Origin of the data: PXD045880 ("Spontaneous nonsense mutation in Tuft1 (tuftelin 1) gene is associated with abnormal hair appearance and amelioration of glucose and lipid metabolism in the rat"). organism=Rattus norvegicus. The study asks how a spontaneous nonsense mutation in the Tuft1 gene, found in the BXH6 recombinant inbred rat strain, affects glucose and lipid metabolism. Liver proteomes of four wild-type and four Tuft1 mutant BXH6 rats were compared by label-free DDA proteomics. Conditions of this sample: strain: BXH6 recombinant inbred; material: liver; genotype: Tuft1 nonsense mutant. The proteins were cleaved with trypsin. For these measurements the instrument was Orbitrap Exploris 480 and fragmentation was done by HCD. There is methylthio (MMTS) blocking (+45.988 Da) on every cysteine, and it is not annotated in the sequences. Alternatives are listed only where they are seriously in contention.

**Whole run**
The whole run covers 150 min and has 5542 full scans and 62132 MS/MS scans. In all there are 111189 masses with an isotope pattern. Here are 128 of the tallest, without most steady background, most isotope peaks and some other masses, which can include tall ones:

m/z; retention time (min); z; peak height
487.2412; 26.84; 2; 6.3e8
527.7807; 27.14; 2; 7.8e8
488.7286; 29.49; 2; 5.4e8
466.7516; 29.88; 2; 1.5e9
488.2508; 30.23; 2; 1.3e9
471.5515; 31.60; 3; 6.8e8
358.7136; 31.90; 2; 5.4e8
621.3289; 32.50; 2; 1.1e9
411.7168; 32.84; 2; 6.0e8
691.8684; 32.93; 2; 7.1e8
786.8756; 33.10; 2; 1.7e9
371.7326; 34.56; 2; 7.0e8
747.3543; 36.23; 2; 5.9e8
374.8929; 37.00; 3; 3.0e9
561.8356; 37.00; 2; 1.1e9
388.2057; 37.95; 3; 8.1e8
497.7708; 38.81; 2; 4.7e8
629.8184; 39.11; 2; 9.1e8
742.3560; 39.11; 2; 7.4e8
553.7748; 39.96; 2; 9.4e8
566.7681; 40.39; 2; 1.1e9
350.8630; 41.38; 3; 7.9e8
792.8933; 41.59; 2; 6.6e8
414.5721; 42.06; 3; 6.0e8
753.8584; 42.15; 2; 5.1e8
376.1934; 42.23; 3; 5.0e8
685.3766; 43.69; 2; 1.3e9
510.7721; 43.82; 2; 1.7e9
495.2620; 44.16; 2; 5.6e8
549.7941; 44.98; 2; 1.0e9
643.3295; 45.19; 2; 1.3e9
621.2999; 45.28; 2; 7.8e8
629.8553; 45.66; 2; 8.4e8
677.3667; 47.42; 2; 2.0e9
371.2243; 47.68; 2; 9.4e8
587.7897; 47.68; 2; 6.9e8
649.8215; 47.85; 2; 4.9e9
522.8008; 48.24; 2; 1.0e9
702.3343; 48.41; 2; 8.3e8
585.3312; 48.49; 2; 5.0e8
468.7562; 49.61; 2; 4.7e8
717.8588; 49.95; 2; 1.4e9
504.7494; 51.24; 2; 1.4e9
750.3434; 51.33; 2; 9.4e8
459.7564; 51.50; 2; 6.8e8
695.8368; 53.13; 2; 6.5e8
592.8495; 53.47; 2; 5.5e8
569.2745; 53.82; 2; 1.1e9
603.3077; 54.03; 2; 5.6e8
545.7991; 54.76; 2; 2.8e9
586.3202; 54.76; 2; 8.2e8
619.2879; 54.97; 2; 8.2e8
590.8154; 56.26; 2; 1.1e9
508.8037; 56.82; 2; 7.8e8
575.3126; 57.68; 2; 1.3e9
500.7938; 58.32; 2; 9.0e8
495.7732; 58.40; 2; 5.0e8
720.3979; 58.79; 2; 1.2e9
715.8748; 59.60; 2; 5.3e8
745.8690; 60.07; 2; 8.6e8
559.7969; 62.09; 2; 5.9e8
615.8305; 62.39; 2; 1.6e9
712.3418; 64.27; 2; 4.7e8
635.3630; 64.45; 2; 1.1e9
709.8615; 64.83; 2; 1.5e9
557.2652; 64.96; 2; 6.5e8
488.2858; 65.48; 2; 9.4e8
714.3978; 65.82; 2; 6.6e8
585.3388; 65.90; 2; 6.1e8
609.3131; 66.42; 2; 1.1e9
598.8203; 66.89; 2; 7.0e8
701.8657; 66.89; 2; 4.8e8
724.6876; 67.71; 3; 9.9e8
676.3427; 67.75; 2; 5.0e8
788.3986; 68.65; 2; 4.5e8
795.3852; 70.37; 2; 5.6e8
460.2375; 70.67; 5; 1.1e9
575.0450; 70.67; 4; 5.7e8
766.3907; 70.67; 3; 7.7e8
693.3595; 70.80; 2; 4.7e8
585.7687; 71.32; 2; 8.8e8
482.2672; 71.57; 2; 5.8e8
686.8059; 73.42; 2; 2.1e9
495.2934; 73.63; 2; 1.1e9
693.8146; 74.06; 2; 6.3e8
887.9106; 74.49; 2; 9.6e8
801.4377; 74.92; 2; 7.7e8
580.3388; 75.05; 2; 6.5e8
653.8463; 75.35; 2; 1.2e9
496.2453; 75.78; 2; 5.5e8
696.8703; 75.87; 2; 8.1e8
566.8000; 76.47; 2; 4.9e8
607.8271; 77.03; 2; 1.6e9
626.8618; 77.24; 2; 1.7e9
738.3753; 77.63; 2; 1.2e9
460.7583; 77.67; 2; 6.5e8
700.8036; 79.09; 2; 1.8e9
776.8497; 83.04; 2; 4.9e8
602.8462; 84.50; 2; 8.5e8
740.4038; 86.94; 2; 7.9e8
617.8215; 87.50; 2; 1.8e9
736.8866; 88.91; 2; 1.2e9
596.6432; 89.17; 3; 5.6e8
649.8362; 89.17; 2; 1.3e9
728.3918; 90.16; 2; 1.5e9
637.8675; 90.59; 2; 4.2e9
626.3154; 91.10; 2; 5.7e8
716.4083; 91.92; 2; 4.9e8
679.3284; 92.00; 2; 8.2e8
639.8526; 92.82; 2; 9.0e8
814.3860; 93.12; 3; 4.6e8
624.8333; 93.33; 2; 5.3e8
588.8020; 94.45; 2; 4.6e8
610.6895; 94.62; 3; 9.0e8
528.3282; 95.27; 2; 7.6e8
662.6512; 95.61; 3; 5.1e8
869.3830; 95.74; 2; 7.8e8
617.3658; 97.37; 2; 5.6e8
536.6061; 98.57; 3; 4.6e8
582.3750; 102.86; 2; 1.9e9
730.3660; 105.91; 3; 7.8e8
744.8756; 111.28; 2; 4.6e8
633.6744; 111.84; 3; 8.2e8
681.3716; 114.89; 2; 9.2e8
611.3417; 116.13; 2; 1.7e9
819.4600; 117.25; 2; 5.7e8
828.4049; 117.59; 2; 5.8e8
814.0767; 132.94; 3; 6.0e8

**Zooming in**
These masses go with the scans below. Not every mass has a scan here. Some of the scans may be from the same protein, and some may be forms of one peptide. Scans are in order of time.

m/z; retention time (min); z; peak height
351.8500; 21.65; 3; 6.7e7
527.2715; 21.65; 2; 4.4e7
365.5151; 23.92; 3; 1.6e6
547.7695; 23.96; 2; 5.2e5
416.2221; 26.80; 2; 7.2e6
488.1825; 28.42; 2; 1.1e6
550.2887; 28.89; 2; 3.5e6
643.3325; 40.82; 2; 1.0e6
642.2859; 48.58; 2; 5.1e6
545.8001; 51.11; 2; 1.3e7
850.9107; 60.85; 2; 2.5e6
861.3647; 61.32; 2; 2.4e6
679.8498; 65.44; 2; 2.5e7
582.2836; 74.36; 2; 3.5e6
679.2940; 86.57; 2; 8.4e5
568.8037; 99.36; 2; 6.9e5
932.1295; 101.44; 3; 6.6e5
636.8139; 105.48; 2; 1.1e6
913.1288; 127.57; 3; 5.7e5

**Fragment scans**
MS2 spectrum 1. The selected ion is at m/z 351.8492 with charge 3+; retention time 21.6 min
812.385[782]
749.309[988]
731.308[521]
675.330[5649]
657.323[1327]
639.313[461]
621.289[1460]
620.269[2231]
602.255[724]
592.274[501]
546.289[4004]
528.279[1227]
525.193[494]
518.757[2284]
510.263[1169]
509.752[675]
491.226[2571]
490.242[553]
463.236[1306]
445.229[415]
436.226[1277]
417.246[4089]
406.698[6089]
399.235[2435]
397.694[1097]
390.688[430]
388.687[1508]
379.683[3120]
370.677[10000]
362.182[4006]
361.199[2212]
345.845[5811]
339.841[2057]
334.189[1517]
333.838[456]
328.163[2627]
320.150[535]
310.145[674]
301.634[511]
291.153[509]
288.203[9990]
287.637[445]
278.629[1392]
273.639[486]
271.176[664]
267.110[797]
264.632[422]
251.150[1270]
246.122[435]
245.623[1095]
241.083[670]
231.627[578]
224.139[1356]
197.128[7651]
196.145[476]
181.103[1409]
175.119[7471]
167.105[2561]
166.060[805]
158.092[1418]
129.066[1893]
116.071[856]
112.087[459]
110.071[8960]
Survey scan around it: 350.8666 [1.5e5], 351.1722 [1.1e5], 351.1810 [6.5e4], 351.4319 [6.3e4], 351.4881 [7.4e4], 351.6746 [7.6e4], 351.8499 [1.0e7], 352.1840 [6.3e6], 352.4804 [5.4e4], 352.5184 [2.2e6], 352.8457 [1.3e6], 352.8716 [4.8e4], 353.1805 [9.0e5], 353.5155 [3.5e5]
Proposed sequence: QIHEEEIR
Certainty: secure, 99%
Fragment matches: y1 175.119, y2 288.203, y3 417.246, y4 546.289, y5 675.330, y6 812.385, y6 2+ 406.698, y7 2+ 463.236, y1-NH3 158.092, y2-NH3 271.176, y3-H2O 399.235, y4-H2O 528.279, y5-H2O 657.323, y6-H2O 2+ 397.694, b2-H2O 224.139, b3-H2O 361.199, b3-NH3 362.182, b3-H2O 2+ 181.103, b4-H2O 490.242, b4-NH3 491.226, b4-H2O 2+ 245.623, b5-NH3 620.269, b5-H2O 2+ 310.145, b6-NH3 749.309, prec-H2O 3+ 345.845, int. IH 251.150, int. HE 267.110, int. HEEE 525.193, imm. H 110.071, imm. R-NH3 112.087

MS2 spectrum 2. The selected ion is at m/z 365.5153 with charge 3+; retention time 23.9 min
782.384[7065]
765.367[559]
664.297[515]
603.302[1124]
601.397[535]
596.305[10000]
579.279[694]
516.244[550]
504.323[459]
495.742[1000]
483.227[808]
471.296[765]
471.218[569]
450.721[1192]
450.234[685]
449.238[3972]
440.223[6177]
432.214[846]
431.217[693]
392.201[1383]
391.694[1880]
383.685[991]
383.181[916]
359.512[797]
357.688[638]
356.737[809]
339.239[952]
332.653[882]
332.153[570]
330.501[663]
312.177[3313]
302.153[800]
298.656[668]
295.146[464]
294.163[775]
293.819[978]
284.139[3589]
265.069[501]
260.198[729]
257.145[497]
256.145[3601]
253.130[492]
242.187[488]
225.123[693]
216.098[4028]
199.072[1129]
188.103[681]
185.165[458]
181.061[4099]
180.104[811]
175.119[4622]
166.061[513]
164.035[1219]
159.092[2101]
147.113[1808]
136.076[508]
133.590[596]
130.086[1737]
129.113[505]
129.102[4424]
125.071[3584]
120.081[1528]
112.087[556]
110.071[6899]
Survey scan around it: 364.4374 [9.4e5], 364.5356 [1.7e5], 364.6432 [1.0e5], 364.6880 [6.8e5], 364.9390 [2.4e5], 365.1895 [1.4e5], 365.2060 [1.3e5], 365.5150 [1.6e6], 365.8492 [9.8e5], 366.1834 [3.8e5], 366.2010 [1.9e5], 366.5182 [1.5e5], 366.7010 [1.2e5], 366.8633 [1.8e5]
Proposed sequence: SQPWFHHR
Certainty: secure, 99%
Fragment matches: y1 175.119, y2 312.177, y3 449.238, y3 2+ 225.123, y4 596.305, y4 2+ 298.656, y5 782.384, y5 2+ 391.694, y6 2+ 440.223, y6 3+ 293.819, b2 216.098, y3-NH3 432.214, y4-NH3 579.279, y7-NH3 2+ 495.742, b2-NH3 199.072, b6-H2O 2+ 383.181, a2 188.103, prec-H2O 3+ 359.512, int. PW-CO 256.145, int. PW 284.139, imm. H 110.071, imm. R-NH3 112.087, imm. F 120.081, imm. R 129.113, imm. W 159.092

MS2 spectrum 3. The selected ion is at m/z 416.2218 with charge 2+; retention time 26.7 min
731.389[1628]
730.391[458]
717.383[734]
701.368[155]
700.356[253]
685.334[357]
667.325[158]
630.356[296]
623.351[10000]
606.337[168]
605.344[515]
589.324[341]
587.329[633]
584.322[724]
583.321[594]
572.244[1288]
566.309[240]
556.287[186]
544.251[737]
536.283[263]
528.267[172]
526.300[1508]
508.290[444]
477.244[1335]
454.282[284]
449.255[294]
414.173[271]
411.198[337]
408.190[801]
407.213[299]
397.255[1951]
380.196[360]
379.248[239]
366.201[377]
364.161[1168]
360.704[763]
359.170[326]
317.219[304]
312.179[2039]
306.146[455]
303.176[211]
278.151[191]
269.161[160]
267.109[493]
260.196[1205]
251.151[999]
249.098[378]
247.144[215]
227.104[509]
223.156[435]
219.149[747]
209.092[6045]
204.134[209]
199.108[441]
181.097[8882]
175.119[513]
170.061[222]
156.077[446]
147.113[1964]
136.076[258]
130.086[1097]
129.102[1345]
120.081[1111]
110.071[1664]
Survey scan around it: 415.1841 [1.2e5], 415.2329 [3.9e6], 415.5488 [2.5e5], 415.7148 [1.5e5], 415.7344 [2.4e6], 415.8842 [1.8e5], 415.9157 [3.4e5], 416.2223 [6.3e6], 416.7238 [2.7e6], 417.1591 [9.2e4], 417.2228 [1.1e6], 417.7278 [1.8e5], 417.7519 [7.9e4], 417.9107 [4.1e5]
Proposed sequence: [Gln->pyro-Glu]-QPPEHLK
Certainty: secure, 99%
Fragment matches: y1 147.113, y2 260.196, y3 397.255, y4 526.300, y5 623.351, y5 2+ 312.179, y6 2+ 360.704, b2 209.092, b3 306.146, b5 572.244, b6 685.334, y1-H2O 129.102, y1-NH3 130.086, y3-H2O 379.248, y4-H2O 508.290, y5-H2O 605.344, y5-H2O 2+ 303.176, b6-H2O 667.325, a2 181.097, a3 278.151, a5 544.251, prec-H2O 2+ 407.213, int. PE-CO 199.108, int. HL-CO 223.156, int. PE 227.104, int. EH-H2O 249.098, int. HL 251.151, int. EH 267.109, int. PEH 364.161, int. EHL 380.196, int. PEHL 477.244, imm. H 110.071

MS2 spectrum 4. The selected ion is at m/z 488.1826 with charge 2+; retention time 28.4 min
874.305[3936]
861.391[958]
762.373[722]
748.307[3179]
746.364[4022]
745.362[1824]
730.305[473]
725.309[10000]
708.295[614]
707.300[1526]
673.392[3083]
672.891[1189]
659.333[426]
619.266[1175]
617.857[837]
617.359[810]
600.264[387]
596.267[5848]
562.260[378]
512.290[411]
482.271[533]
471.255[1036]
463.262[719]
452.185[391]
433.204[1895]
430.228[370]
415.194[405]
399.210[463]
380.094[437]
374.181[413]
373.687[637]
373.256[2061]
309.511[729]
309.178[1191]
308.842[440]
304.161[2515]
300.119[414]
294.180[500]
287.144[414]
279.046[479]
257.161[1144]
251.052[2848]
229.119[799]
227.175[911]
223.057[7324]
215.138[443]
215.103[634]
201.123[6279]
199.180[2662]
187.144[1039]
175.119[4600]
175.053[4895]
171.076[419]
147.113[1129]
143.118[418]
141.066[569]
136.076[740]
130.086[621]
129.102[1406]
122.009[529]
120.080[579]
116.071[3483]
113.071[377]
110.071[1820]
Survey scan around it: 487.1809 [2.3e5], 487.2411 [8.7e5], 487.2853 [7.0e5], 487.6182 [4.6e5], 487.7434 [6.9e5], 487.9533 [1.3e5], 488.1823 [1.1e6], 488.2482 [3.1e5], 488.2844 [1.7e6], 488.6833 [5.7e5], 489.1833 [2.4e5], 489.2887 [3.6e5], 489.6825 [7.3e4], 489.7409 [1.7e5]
Proposed sequence: TCEYEER
Certainty: secure, 99%
Fragment matches: y1 175.119, y2 304.161, y3 433.204, y4 596.267, y5 725.309, y6 874.305, b2 251.052, b3 380.094, y3-H2O 415.194, y5-H2O 707.300, a2 223.057, int. CE 279.046, imm. Y 136.076

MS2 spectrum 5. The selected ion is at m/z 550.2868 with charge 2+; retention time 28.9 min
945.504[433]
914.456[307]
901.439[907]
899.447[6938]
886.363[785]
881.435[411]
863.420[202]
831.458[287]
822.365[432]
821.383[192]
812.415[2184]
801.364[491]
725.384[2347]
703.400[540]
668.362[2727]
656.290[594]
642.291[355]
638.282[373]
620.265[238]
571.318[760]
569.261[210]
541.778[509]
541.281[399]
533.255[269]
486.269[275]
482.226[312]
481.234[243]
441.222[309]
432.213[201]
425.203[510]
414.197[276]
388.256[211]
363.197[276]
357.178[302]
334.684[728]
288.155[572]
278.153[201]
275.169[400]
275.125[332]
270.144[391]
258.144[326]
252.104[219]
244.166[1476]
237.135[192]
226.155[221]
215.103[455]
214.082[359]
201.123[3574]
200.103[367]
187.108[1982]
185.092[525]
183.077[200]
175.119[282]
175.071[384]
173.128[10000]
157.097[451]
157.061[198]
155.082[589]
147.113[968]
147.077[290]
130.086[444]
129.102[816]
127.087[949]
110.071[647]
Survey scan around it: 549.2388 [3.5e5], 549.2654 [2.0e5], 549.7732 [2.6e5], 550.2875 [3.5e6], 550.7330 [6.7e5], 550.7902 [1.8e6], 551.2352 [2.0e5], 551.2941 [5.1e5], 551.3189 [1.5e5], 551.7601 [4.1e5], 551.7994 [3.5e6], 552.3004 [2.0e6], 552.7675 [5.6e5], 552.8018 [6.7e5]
Proposed sequence: SLSSGPPTEPK
Certainty: secure, 99%
Fragment matches: y1 147.113, y2 244.166, y6 668.362, y6 2+ 334.684, y7 725.384, y7 2+ 363.197, y8 812.415, y9 899.447, b2 201.123, b3 288.155, b5 432.213, y1-H2O 129.102, y1-NH3 130.086, y2-H2O 226.155, y9-H2O 881.435, y9-H2O 2+ 441.222, b3-H2O 270.144, b4-H2O 357.178, b5-H2O 414.197, a2 173.128, prec-H2O 2+ 541.281, prec-NH3 2+ 541.778, int. GP-CO 127.087, int. SS-CO 147.077, int. GP 155.082, int. SS-H2O 157.061, int. SS 175.071, int. PPTE 425.203

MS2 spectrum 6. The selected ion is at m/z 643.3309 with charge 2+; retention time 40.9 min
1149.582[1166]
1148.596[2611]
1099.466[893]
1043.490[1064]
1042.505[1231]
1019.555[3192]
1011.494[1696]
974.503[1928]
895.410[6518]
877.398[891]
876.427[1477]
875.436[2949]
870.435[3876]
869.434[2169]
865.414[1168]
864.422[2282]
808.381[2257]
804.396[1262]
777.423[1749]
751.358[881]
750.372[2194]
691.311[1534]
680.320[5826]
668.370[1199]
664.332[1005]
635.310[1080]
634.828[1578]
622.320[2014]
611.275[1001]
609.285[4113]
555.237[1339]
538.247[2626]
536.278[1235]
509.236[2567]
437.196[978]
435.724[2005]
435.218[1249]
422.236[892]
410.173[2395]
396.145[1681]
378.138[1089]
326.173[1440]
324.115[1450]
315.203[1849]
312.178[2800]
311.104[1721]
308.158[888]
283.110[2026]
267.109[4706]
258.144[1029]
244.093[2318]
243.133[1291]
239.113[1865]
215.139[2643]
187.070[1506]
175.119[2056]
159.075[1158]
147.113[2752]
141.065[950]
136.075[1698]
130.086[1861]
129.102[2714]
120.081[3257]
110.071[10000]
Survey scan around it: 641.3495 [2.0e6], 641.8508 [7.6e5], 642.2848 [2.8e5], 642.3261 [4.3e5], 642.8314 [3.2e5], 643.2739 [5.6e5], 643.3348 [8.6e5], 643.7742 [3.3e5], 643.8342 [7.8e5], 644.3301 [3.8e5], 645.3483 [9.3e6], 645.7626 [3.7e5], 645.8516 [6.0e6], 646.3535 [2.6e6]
Proposed sequence: HEEILQNFQK
Certainty: secure, 99%
Fragment matches: y1 147.113, y3 422.236, y4 536.278, y5 664.332, y6 777.423, y8 1019.555, y9 1148.596, b2 267.109, b3 396.145, b4 509.236, b5 622.320, b6 750.372, b7 864.422, b8 1011.494, y1-H2O 129.102, y1-NH3 130.086, y2-NH3 258.144, b3-H2O 378.138, a2 239.113, prec-NH3 2+ 634.828, imm. H 110.071, imm. F 120.081
Likely interfering peptide: GEGM[Oxidation]SQAATICR [z=2] - y1 175.119, b2 187.070, b3 244.093, y2 324.115, y4 538.247, y5 609.285, y6 680.320, y7 808.381, y8 895.410, y10 1099.466

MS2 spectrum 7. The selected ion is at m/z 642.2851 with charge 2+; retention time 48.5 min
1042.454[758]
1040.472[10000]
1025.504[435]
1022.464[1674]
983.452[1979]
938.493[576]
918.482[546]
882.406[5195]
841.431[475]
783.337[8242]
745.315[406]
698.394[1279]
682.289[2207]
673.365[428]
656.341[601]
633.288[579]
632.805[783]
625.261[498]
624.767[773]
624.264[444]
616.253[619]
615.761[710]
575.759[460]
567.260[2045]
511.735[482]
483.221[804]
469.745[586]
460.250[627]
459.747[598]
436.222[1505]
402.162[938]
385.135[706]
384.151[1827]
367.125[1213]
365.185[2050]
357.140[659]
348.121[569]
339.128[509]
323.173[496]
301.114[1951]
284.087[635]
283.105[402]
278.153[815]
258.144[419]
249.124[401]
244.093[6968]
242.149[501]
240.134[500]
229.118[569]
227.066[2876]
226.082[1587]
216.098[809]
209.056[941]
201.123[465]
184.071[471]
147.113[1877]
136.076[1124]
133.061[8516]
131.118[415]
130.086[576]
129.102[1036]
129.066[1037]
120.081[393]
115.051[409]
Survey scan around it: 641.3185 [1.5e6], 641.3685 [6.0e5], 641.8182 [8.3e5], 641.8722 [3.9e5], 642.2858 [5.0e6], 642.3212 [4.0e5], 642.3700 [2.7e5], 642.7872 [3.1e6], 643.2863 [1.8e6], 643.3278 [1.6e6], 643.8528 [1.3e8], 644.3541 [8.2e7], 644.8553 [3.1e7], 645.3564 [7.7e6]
Proposed sequence: DQGTVTDMASMK
Certainty: secure, 99%
Fragment matches: y1 147.113, y2 278.153, y3 365.185, y4 436.222, y5 567.260, y6 682.289, y7 783.337, y8 882.406, y9 983.452, y10 1040.472, b2 244.093, b3 301.114, b4 402.162, y1-H2O 129.102, y1-NH3 130.086, y10-H2O 1022.464, y10-H2O 2+ 511.735, y11-H2O 2+ 575.759, b2-H2O 226.082, b2-NH3 227.066, b3-H2O 283.105, b3-NH3 284.087, b4-H2O 384.151, b4-NH3 385.135, b5-H2O 483.221, a2 216.098, int. TV 201.123, int. GTV-H2O 240.134, int. GTV 258.144, int. TDM 348.121

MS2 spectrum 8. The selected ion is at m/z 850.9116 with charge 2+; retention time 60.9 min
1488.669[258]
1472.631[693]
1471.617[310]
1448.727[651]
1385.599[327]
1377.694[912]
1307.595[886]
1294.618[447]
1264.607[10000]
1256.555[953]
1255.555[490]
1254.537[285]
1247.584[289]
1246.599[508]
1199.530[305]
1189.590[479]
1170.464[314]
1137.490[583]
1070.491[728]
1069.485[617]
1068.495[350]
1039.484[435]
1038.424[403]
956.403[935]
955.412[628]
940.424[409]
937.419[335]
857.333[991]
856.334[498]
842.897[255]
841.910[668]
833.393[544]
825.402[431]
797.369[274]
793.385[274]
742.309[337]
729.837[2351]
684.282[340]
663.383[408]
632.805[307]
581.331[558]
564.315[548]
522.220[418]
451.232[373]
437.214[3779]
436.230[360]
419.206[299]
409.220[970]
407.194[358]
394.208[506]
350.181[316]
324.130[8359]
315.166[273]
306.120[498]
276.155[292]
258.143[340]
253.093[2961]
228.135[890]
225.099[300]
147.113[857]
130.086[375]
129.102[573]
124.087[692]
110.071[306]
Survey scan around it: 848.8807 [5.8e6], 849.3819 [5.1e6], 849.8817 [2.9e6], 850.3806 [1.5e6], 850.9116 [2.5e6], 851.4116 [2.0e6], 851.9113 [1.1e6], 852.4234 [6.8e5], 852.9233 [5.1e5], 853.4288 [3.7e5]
Proposed sequence: DHAIPQVDEDLGTYK
Certainty: secure, 99%
Fragment matches: y1 147.113, y5 581.331, y7 825.402, y8 940.424, y9 1039.484, y11 1264.607, y11 2+ 632.805, y12 1377.694, y13 1448.727, b2 253.093, b3 324.130, b4 437.214, y1-H2O 129.102, y1-NH3 130.086, y11-H2O 1246.599, y11-NH3 1247.584, b3-H2O 306.120, b4-H2O 419.206, a2 225.099, a4 409.220, prec-H2O 2+ 841.910, int. QV 228.135, int. PQVDED 684.282, imm. H 110.071

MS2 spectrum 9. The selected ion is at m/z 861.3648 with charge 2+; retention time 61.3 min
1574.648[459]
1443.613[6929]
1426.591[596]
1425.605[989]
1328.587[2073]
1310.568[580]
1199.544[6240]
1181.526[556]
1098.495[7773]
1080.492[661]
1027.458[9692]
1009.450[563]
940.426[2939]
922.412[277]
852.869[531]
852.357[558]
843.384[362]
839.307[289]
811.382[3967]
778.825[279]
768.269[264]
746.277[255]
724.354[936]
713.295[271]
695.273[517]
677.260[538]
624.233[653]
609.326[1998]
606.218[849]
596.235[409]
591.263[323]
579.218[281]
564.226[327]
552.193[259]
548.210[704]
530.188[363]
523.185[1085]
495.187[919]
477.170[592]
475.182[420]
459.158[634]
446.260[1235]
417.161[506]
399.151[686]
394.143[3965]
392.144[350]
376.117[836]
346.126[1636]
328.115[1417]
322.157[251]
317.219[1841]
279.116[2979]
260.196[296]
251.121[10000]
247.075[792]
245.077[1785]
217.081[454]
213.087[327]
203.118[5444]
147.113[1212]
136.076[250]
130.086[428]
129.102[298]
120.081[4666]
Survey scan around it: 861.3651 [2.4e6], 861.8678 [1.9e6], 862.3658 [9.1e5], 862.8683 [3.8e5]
Proposed sequence: FMDETASESDYEGIK
Certainty: secure, 99%
Fragment matches: y1 147.113, y2 260.196, y3 317.219, y4 446.260, y5 609.326, y6 724.354, y7 811.382, y8 940.426, y9 1027.458, y10 1098.495, y11 1199.544, y12 1328.587, y13 1443.613, y14 1574.648, b2 279.116, b3 394.143, b4 523.185, b5 624.233, b6 695.273, y1-H2O 129.102, y1-NH3 130.086, y8-H2O 922.412, y9-H2O 1009.450, y10-H2O 1080.492, y11-H2O 1181.526, y12-H2O 1310.568, y13-H2O 1425.605, y13-NH3 1426.591, y14-H2O 2+ 778.825, b5-H2O 606.218, b6-H2O 677.260, a2 251.121, a4 495.187, a5 596.235, prec-H2O 2+ 852.357, int. SE 217.081, int. DE 245.077, int. MD 247.075, int. DET-H2O 328.115, int. DET 346.126, int. MDE 376.117, int. DETA 417.161, imm. F 120.081, imm. Y 136.076

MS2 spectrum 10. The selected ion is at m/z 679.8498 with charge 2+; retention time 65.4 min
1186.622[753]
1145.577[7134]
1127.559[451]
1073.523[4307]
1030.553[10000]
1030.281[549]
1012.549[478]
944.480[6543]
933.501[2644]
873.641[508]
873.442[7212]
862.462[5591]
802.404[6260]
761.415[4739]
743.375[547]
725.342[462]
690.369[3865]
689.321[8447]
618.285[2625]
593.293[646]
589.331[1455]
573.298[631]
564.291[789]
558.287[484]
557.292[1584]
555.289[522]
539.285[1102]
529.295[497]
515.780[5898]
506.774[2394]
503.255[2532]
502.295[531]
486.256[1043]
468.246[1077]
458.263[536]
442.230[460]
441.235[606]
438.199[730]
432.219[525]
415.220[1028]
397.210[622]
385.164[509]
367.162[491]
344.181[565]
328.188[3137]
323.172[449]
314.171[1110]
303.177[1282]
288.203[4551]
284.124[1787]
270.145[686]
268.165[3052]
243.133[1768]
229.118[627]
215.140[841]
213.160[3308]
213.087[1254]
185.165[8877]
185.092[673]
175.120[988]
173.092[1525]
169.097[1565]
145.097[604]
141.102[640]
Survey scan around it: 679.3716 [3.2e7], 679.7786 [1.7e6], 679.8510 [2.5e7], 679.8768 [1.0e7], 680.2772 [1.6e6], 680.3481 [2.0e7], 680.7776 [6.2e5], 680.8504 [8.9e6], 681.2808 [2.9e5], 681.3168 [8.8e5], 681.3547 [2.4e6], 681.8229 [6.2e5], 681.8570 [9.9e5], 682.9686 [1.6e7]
Proposed sequence: ATLEAAIADAEQR
Certainty: secure, 99%
Fragment matches: y1 175.120, y2 303.177, y3 432.219, y4 503.255, y5 618.285, y6 689.321, y7 802.404, y8 873.442, y9 944.480, y10 1073.523, b2 173.092, b4 415.220, b5 486.256, b6 557.292, b3-H2O 268.165, b4-H2O 397.210, b5-H2O 468.246, b6-H2O 539.285, a2 145.097, a5 458.263, a6 529.295, int. LEA 314.171, int. TLE 344.181
Likely interfering peptide: VIDPATATSVDLR [z=2] - b2 213.160, y2 288.203, b3 328.188, y4 502.295, y5 589.331, y7 761.415, y8 862.462, y9 933.501, y10 1030.553, y11 1145.577

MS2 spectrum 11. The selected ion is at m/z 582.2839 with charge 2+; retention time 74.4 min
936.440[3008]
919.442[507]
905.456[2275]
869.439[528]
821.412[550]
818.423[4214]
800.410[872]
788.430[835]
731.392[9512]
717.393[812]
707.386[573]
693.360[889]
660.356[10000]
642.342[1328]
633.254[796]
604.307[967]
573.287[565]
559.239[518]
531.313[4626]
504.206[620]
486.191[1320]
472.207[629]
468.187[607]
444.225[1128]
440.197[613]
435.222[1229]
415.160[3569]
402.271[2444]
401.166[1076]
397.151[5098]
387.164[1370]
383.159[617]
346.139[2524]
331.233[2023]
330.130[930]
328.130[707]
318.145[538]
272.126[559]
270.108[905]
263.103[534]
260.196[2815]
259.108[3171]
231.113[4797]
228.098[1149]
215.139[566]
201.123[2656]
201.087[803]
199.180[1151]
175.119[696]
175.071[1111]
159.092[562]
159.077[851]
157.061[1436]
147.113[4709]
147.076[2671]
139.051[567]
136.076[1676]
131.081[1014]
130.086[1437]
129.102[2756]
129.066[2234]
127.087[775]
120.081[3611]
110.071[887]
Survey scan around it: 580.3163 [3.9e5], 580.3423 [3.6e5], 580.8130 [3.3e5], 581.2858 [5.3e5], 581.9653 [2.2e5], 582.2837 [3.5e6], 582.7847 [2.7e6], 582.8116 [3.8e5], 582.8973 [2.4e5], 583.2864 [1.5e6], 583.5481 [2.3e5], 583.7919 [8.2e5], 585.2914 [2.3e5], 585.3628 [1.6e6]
Proposed sequence: [Gln->pyro-Glu]-QFSSAEEAALK
Certainty: secure, 99%
Fragment matches: y1 147.113, y2 260.196, y3 331.233, y4 402.271, y5 531.313, y6 660.356, y7 731.392, y8 818.423, y9 905.456, b2 259.108, b3 346.139, b5 504.206, b6 633.254, y1-H2O 129.102, y1-NH3 130.086, y6-H2O 642.342, y8-H2O 800.410, y9-H2O 2+ 444.225, b3-H2O 328.130, b4-H2O 415.160, a2 231.113, a3 318.145, int. SA-CO 131.081, int. SS-CO 147.076, int. SS-H2O 157.061, int. SA 159.077, int. SS 175.071, int. AE 201.087, int. EAA 272.126, int. AEE 330.130, int. AEEA 401.166, imm. F 120.081

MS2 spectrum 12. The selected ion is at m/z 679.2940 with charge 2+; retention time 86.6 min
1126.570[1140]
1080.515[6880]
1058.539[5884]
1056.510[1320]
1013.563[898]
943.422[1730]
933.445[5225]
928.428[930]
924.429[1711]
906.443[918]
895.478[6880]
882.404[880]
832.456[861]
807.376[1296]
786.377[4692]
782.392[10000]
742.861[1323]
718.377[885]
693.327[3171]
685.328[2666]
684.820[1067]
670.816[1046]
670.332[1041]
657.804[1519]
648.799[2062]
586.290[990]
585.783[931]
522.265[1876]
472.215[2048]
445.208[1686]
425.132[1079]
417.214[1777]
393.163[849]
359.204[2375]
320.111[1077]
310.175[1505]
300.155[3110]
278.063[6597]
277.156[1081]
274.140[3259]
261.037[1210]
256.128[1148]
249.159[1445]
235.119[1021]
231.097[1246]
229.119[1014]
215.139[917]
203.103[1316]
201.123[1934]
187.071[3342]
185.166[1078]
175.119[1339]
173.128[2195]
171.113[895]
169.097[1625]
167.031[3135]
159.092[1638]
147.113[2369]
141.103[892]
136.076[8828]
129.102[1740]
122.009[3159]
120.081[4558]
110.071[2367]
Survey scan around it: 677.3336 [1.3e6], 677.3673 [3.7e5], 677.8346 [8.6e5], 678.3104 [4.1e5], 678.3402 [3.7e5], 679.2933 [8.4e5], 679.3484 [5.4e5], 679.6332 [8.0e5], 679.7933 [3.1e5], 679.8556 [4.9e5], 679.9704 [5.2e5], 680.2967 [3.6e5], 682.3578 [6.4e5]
Proposed sequence: CQFFTYYPSR
Certainty: secure, 99%
Fragment matches: y1 175.119, y3 359.204, y4 522.265, y5 685.328, y6 786.377, y7 933.445, y8 1080.515, b2 278.063, b3 425.132, b2-NH3 261.037, a1 122.009, imm. F 120.081, imm. Y 136.076

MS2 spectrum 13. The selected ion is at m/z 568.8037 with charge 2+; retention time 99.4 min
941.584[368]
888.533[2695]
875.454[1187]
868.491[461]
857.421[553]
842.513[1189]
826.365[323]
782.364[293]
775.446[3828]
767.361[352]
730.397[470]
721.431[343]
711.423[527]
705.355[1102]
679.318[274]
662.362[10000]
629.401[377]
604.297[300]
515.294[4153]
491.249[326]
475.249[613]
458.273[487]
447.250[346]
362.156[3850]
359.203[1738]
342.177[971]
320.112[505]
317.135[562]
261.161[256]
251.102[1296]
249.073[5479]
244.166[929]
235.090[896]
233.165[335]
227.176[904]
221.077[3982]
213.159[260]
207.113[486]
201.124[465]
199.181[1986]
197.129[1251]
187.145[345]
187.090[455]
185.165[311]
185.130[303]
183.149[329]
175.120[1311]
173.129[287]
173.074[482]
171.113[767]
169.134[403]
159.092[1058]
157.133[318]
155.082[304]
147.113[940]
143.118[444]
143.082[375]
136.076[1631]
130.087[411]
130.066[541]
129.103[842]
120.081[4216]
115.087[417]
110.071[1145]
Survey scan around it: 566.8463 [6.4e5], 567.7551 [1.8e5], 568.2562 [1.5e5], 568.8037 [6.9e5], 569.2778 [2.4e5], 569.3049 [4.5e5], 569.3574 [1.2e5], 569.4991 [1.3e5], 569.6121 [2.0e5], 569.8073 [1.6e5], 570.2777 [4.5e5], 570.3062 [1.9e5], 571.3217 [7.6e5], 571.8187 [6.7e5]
Proposed sequence: CVLIFGVPSR
Certainty: secure, 99%
Fragment matches: y1 175.120, y3 359.203, y4 458.273, y5 515.294, y6 662.362, y7 775.446, y8 888.533, b2 249.073, b3 362.156, b8 875.454, y3-NH3 342.177, b5-H2O 604.297, a2 221.077, int. VP-CO 169.134, int. VL-CO 185.165, int. VP 197.129, int. LI-CO 199.181, int. VL 213.159, int. LI 227.176, int. IF-CO 233.165, int. IF 261.161, imm. F 120.081

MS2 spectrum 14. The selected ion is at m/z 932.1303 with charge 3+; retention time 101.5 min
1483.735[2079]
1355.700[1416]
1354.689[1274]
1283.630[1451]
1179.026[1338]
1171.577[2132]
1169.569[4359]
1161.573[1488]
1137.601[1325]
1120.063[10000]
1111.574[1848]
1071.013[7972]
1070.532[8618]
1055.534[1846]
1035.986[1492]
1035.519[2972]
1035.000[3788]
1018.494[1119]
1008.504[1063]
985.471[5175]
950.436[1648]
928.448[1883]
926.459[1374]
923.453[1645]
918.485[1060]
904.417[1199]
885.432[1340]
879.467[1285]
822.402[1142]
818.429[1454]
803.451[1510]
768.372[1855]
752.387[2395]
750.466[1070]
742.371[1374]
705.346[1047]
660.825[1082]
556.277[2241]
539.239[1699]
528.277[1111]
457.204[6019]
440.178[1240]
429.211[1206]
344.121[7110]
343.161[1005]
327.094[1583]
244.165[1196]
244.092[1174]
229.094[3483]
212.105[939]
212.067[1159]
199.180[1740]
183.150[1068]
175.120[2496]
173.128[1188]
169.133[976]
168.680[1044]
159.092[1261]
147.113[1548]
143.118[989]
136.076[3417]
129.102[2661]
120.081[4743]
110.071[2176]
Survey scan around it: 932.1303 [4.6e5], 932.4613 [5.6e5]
Proposed sequence: NNDLVVAVNGESVEALDHDGVVEMIR
Certainty: secure, 99%
Fragment matches: y1 175.120, y7 803.451, y8 918.485, y9 1055.534, y9 2+ 528.277, y11 1283.630, y12 1354.689, y13 1483.735, y13 2+ 742.371, y17 2+ 928.448, y18 2+ 985.471, y19 2+ 1035.000, y20 2+ 1070.532, y21 2+ 1120.063, y22 2+ 1169.569, b2 229.094, b3 344.121, b4 457.204, b5 556.277, b2-NH3 212.067, b3-NH3 327.094, b4-NH3 440.178, b5-NH3 539.239, a4 429.211, prec-NH3 3+ 926.459, int. NDL 343.161, imm. H 110.071, y12 isotope 1355.700

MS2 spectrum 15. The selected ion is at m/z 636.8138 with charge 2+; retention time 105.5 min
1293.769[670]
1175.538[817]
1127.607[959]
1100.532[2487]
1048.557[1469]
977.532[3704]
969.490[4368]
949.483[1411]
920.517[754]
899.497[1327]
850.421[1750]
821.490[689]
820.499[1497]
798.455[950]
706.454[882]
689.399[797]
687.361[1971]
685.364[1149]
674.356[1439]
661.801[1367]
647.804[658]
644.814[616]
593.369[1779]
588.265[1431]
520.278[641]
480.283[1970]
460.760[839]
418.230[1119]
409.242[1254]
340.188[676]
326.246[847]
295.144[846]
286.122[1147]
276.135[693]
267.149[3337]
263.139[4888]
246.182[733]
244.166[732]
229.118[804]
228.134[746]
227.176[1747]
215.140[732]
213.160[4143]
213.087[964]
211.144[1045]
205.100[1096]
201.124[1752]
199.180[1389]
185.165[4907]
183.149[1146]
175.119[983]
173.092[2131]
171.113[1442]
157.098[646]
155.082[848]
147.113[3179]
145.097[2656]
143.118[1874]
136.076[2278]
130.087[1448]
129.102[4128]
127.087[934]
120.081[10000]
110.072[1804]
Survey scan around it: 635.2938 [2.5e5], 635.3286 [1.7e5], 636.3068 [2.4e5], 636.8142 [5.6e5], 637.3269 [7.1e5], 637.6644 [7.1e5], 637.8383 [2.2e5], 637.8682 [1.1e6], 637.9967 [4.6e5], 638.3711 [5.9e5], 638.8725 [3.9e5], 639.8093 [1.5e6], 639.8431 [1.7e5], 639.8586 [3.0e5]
Proposed sequence: ATMCNLLAYVK
Certainty: secure, 99%
Fragment matches: y1 147.113, y2 246.182, y3 409.242, y4 480.283, y5 593.369, y6 706.454, y7 820.499, y8 969.490, y9 1100.532, b2 173.092, y1-H2O 129.102, y1-NH3 130.087, b2-H2O 155.082, b3-H2O 286.122, a2 145.097, a3 276.135, imm. Y 136.076

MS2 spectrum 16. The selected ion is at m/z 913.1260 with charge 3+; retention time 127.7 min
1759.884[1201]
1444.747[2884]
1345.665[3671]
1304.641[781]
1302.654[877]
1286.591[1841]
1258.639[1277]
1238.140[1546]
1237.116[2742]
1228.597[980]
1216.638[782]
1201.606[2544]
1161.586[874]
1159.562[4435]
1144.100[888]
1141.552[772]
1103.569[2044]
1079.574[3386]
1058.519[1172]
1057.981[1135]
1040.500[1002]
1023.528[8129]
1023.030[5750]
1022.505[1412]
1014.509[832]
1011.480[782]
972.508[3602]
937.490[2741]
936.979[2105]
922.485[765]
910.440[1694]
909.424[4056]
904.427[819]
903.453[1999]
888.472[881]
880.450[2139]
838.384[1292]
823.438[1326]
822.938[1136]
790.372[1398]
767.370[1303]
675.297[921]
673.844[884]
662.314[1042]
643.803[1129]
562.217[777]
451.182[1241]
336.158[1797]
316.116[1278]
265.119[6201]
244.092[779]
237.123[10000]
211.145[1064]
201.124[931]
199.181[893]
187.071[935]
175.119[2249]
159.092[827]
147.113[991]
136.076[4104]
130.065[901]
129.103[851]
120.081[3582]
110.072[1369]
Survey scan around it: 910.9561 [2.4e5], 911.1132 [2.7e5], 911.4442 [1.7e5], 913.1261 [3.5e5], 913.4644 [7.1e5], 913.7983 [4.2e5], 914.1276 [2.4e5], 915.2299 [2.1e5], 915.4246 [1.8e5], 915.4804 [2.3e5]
Proposed sequence: TYADELTAIDSIVSVHIAANWYER
Certainty: secure, 99%
Fragment matches: y1 175.119, y6 838.384, y7 909.424, y8 1022.505, y9 1159.562, y10 1258.639, y11 1345.665, y12 1444.747, y14 2+ 822.938, y15 1759.884, y15 2+ 880.450, y16 2+ 936.979, y17 2+ 972.508, y18 2+ 1023.030, y19 2+ 1079.574, y20 2+ 1144.100, y21 2+ 1201.606, y22 2+ 1237.116, b2 265.119, b3 336.158, b4 451.182, y9-H2O 1141.552, y18-NH3 2+ 1014.509, y22-NH3 2+ 1228.597, b5-H2O 562.217, b6-H2O 675.297, a2 237.123, int. AD 187.071, int. SI 201.124, int. ADE 316.116, imm. H 110.072, imm. Y 136.076, imm. W 159.092, y14 2+ isotope 823.438, y18 2+ isotope 1023.528

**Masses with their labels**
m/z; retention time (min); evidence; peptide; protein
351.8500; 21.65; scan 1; QIHEEEIR; Krt8 (or a close relative)
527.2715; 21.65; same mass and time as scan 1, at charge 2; QIHEEEIR; Krt8 (or a close relative)
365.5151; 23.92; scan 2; SQPWFHHR; Grb14
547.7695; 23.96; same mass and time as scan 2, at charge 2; SQPWFHHR; Grb14
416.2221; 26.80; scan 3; [Gln->pyro-Glu]-QPPEHLK; Ndufs3
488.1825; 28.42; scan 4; TCEYEER; Phf11
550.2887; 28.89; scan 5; SLSSGPPTEPK; Phf11
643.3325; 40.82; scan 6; HEEILQNFQK; Clip1
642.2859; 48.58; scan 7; DQGTVTDMASMK; Plbd1
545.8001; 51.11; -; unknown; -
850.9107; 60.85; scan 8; DHAIPQVDEDLGTYK; Phf11
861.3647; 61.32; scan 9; FMDETASESDYEGIK; Phf11
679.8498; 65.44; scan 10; ATLEAAIADAEQR; Krt8 (or a close relative)
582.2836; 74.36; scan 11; [Gln->pyro-Glu]-QFSSAEEAALK; Mccc2
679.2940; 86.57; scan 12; CQFFTYYPSR; F11
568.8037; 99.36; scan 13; CVLIFGVPSR; Alad
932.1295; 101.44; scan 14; NNDLVVAVNGESVEALDHDGVVEMIR; Pdzk1
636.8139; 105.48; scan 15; ATMCNLLAYVK; Ifit2
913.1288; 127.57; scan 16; TYADELTAIDSIVSVHIAANWYER; Ndufs3

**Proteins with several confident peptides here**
- Scans 1 and 10: 2 peptides of Keratin, type II cytoskeletal 8 (Krt8, Q10758). These scans cover residues 226-233 and 329-341 of its 483 residues.
- Scans 3 and 16: 2 peptides of NADH dehydrogenase [ubiquinone] iron-sulfur protein 3, mitochondrial (Ndufs3, D3ZG43). These scans cover residues 226-249 and 328-334 of its 345 residues.
- Scans 4, 5, 8 and 9: 4 peptides of PHD finger protein 11 (Phf11, Q5I0E2). These scans cover residues 122-136, 166-176, 231-245 and 269-275 of its 336 residues.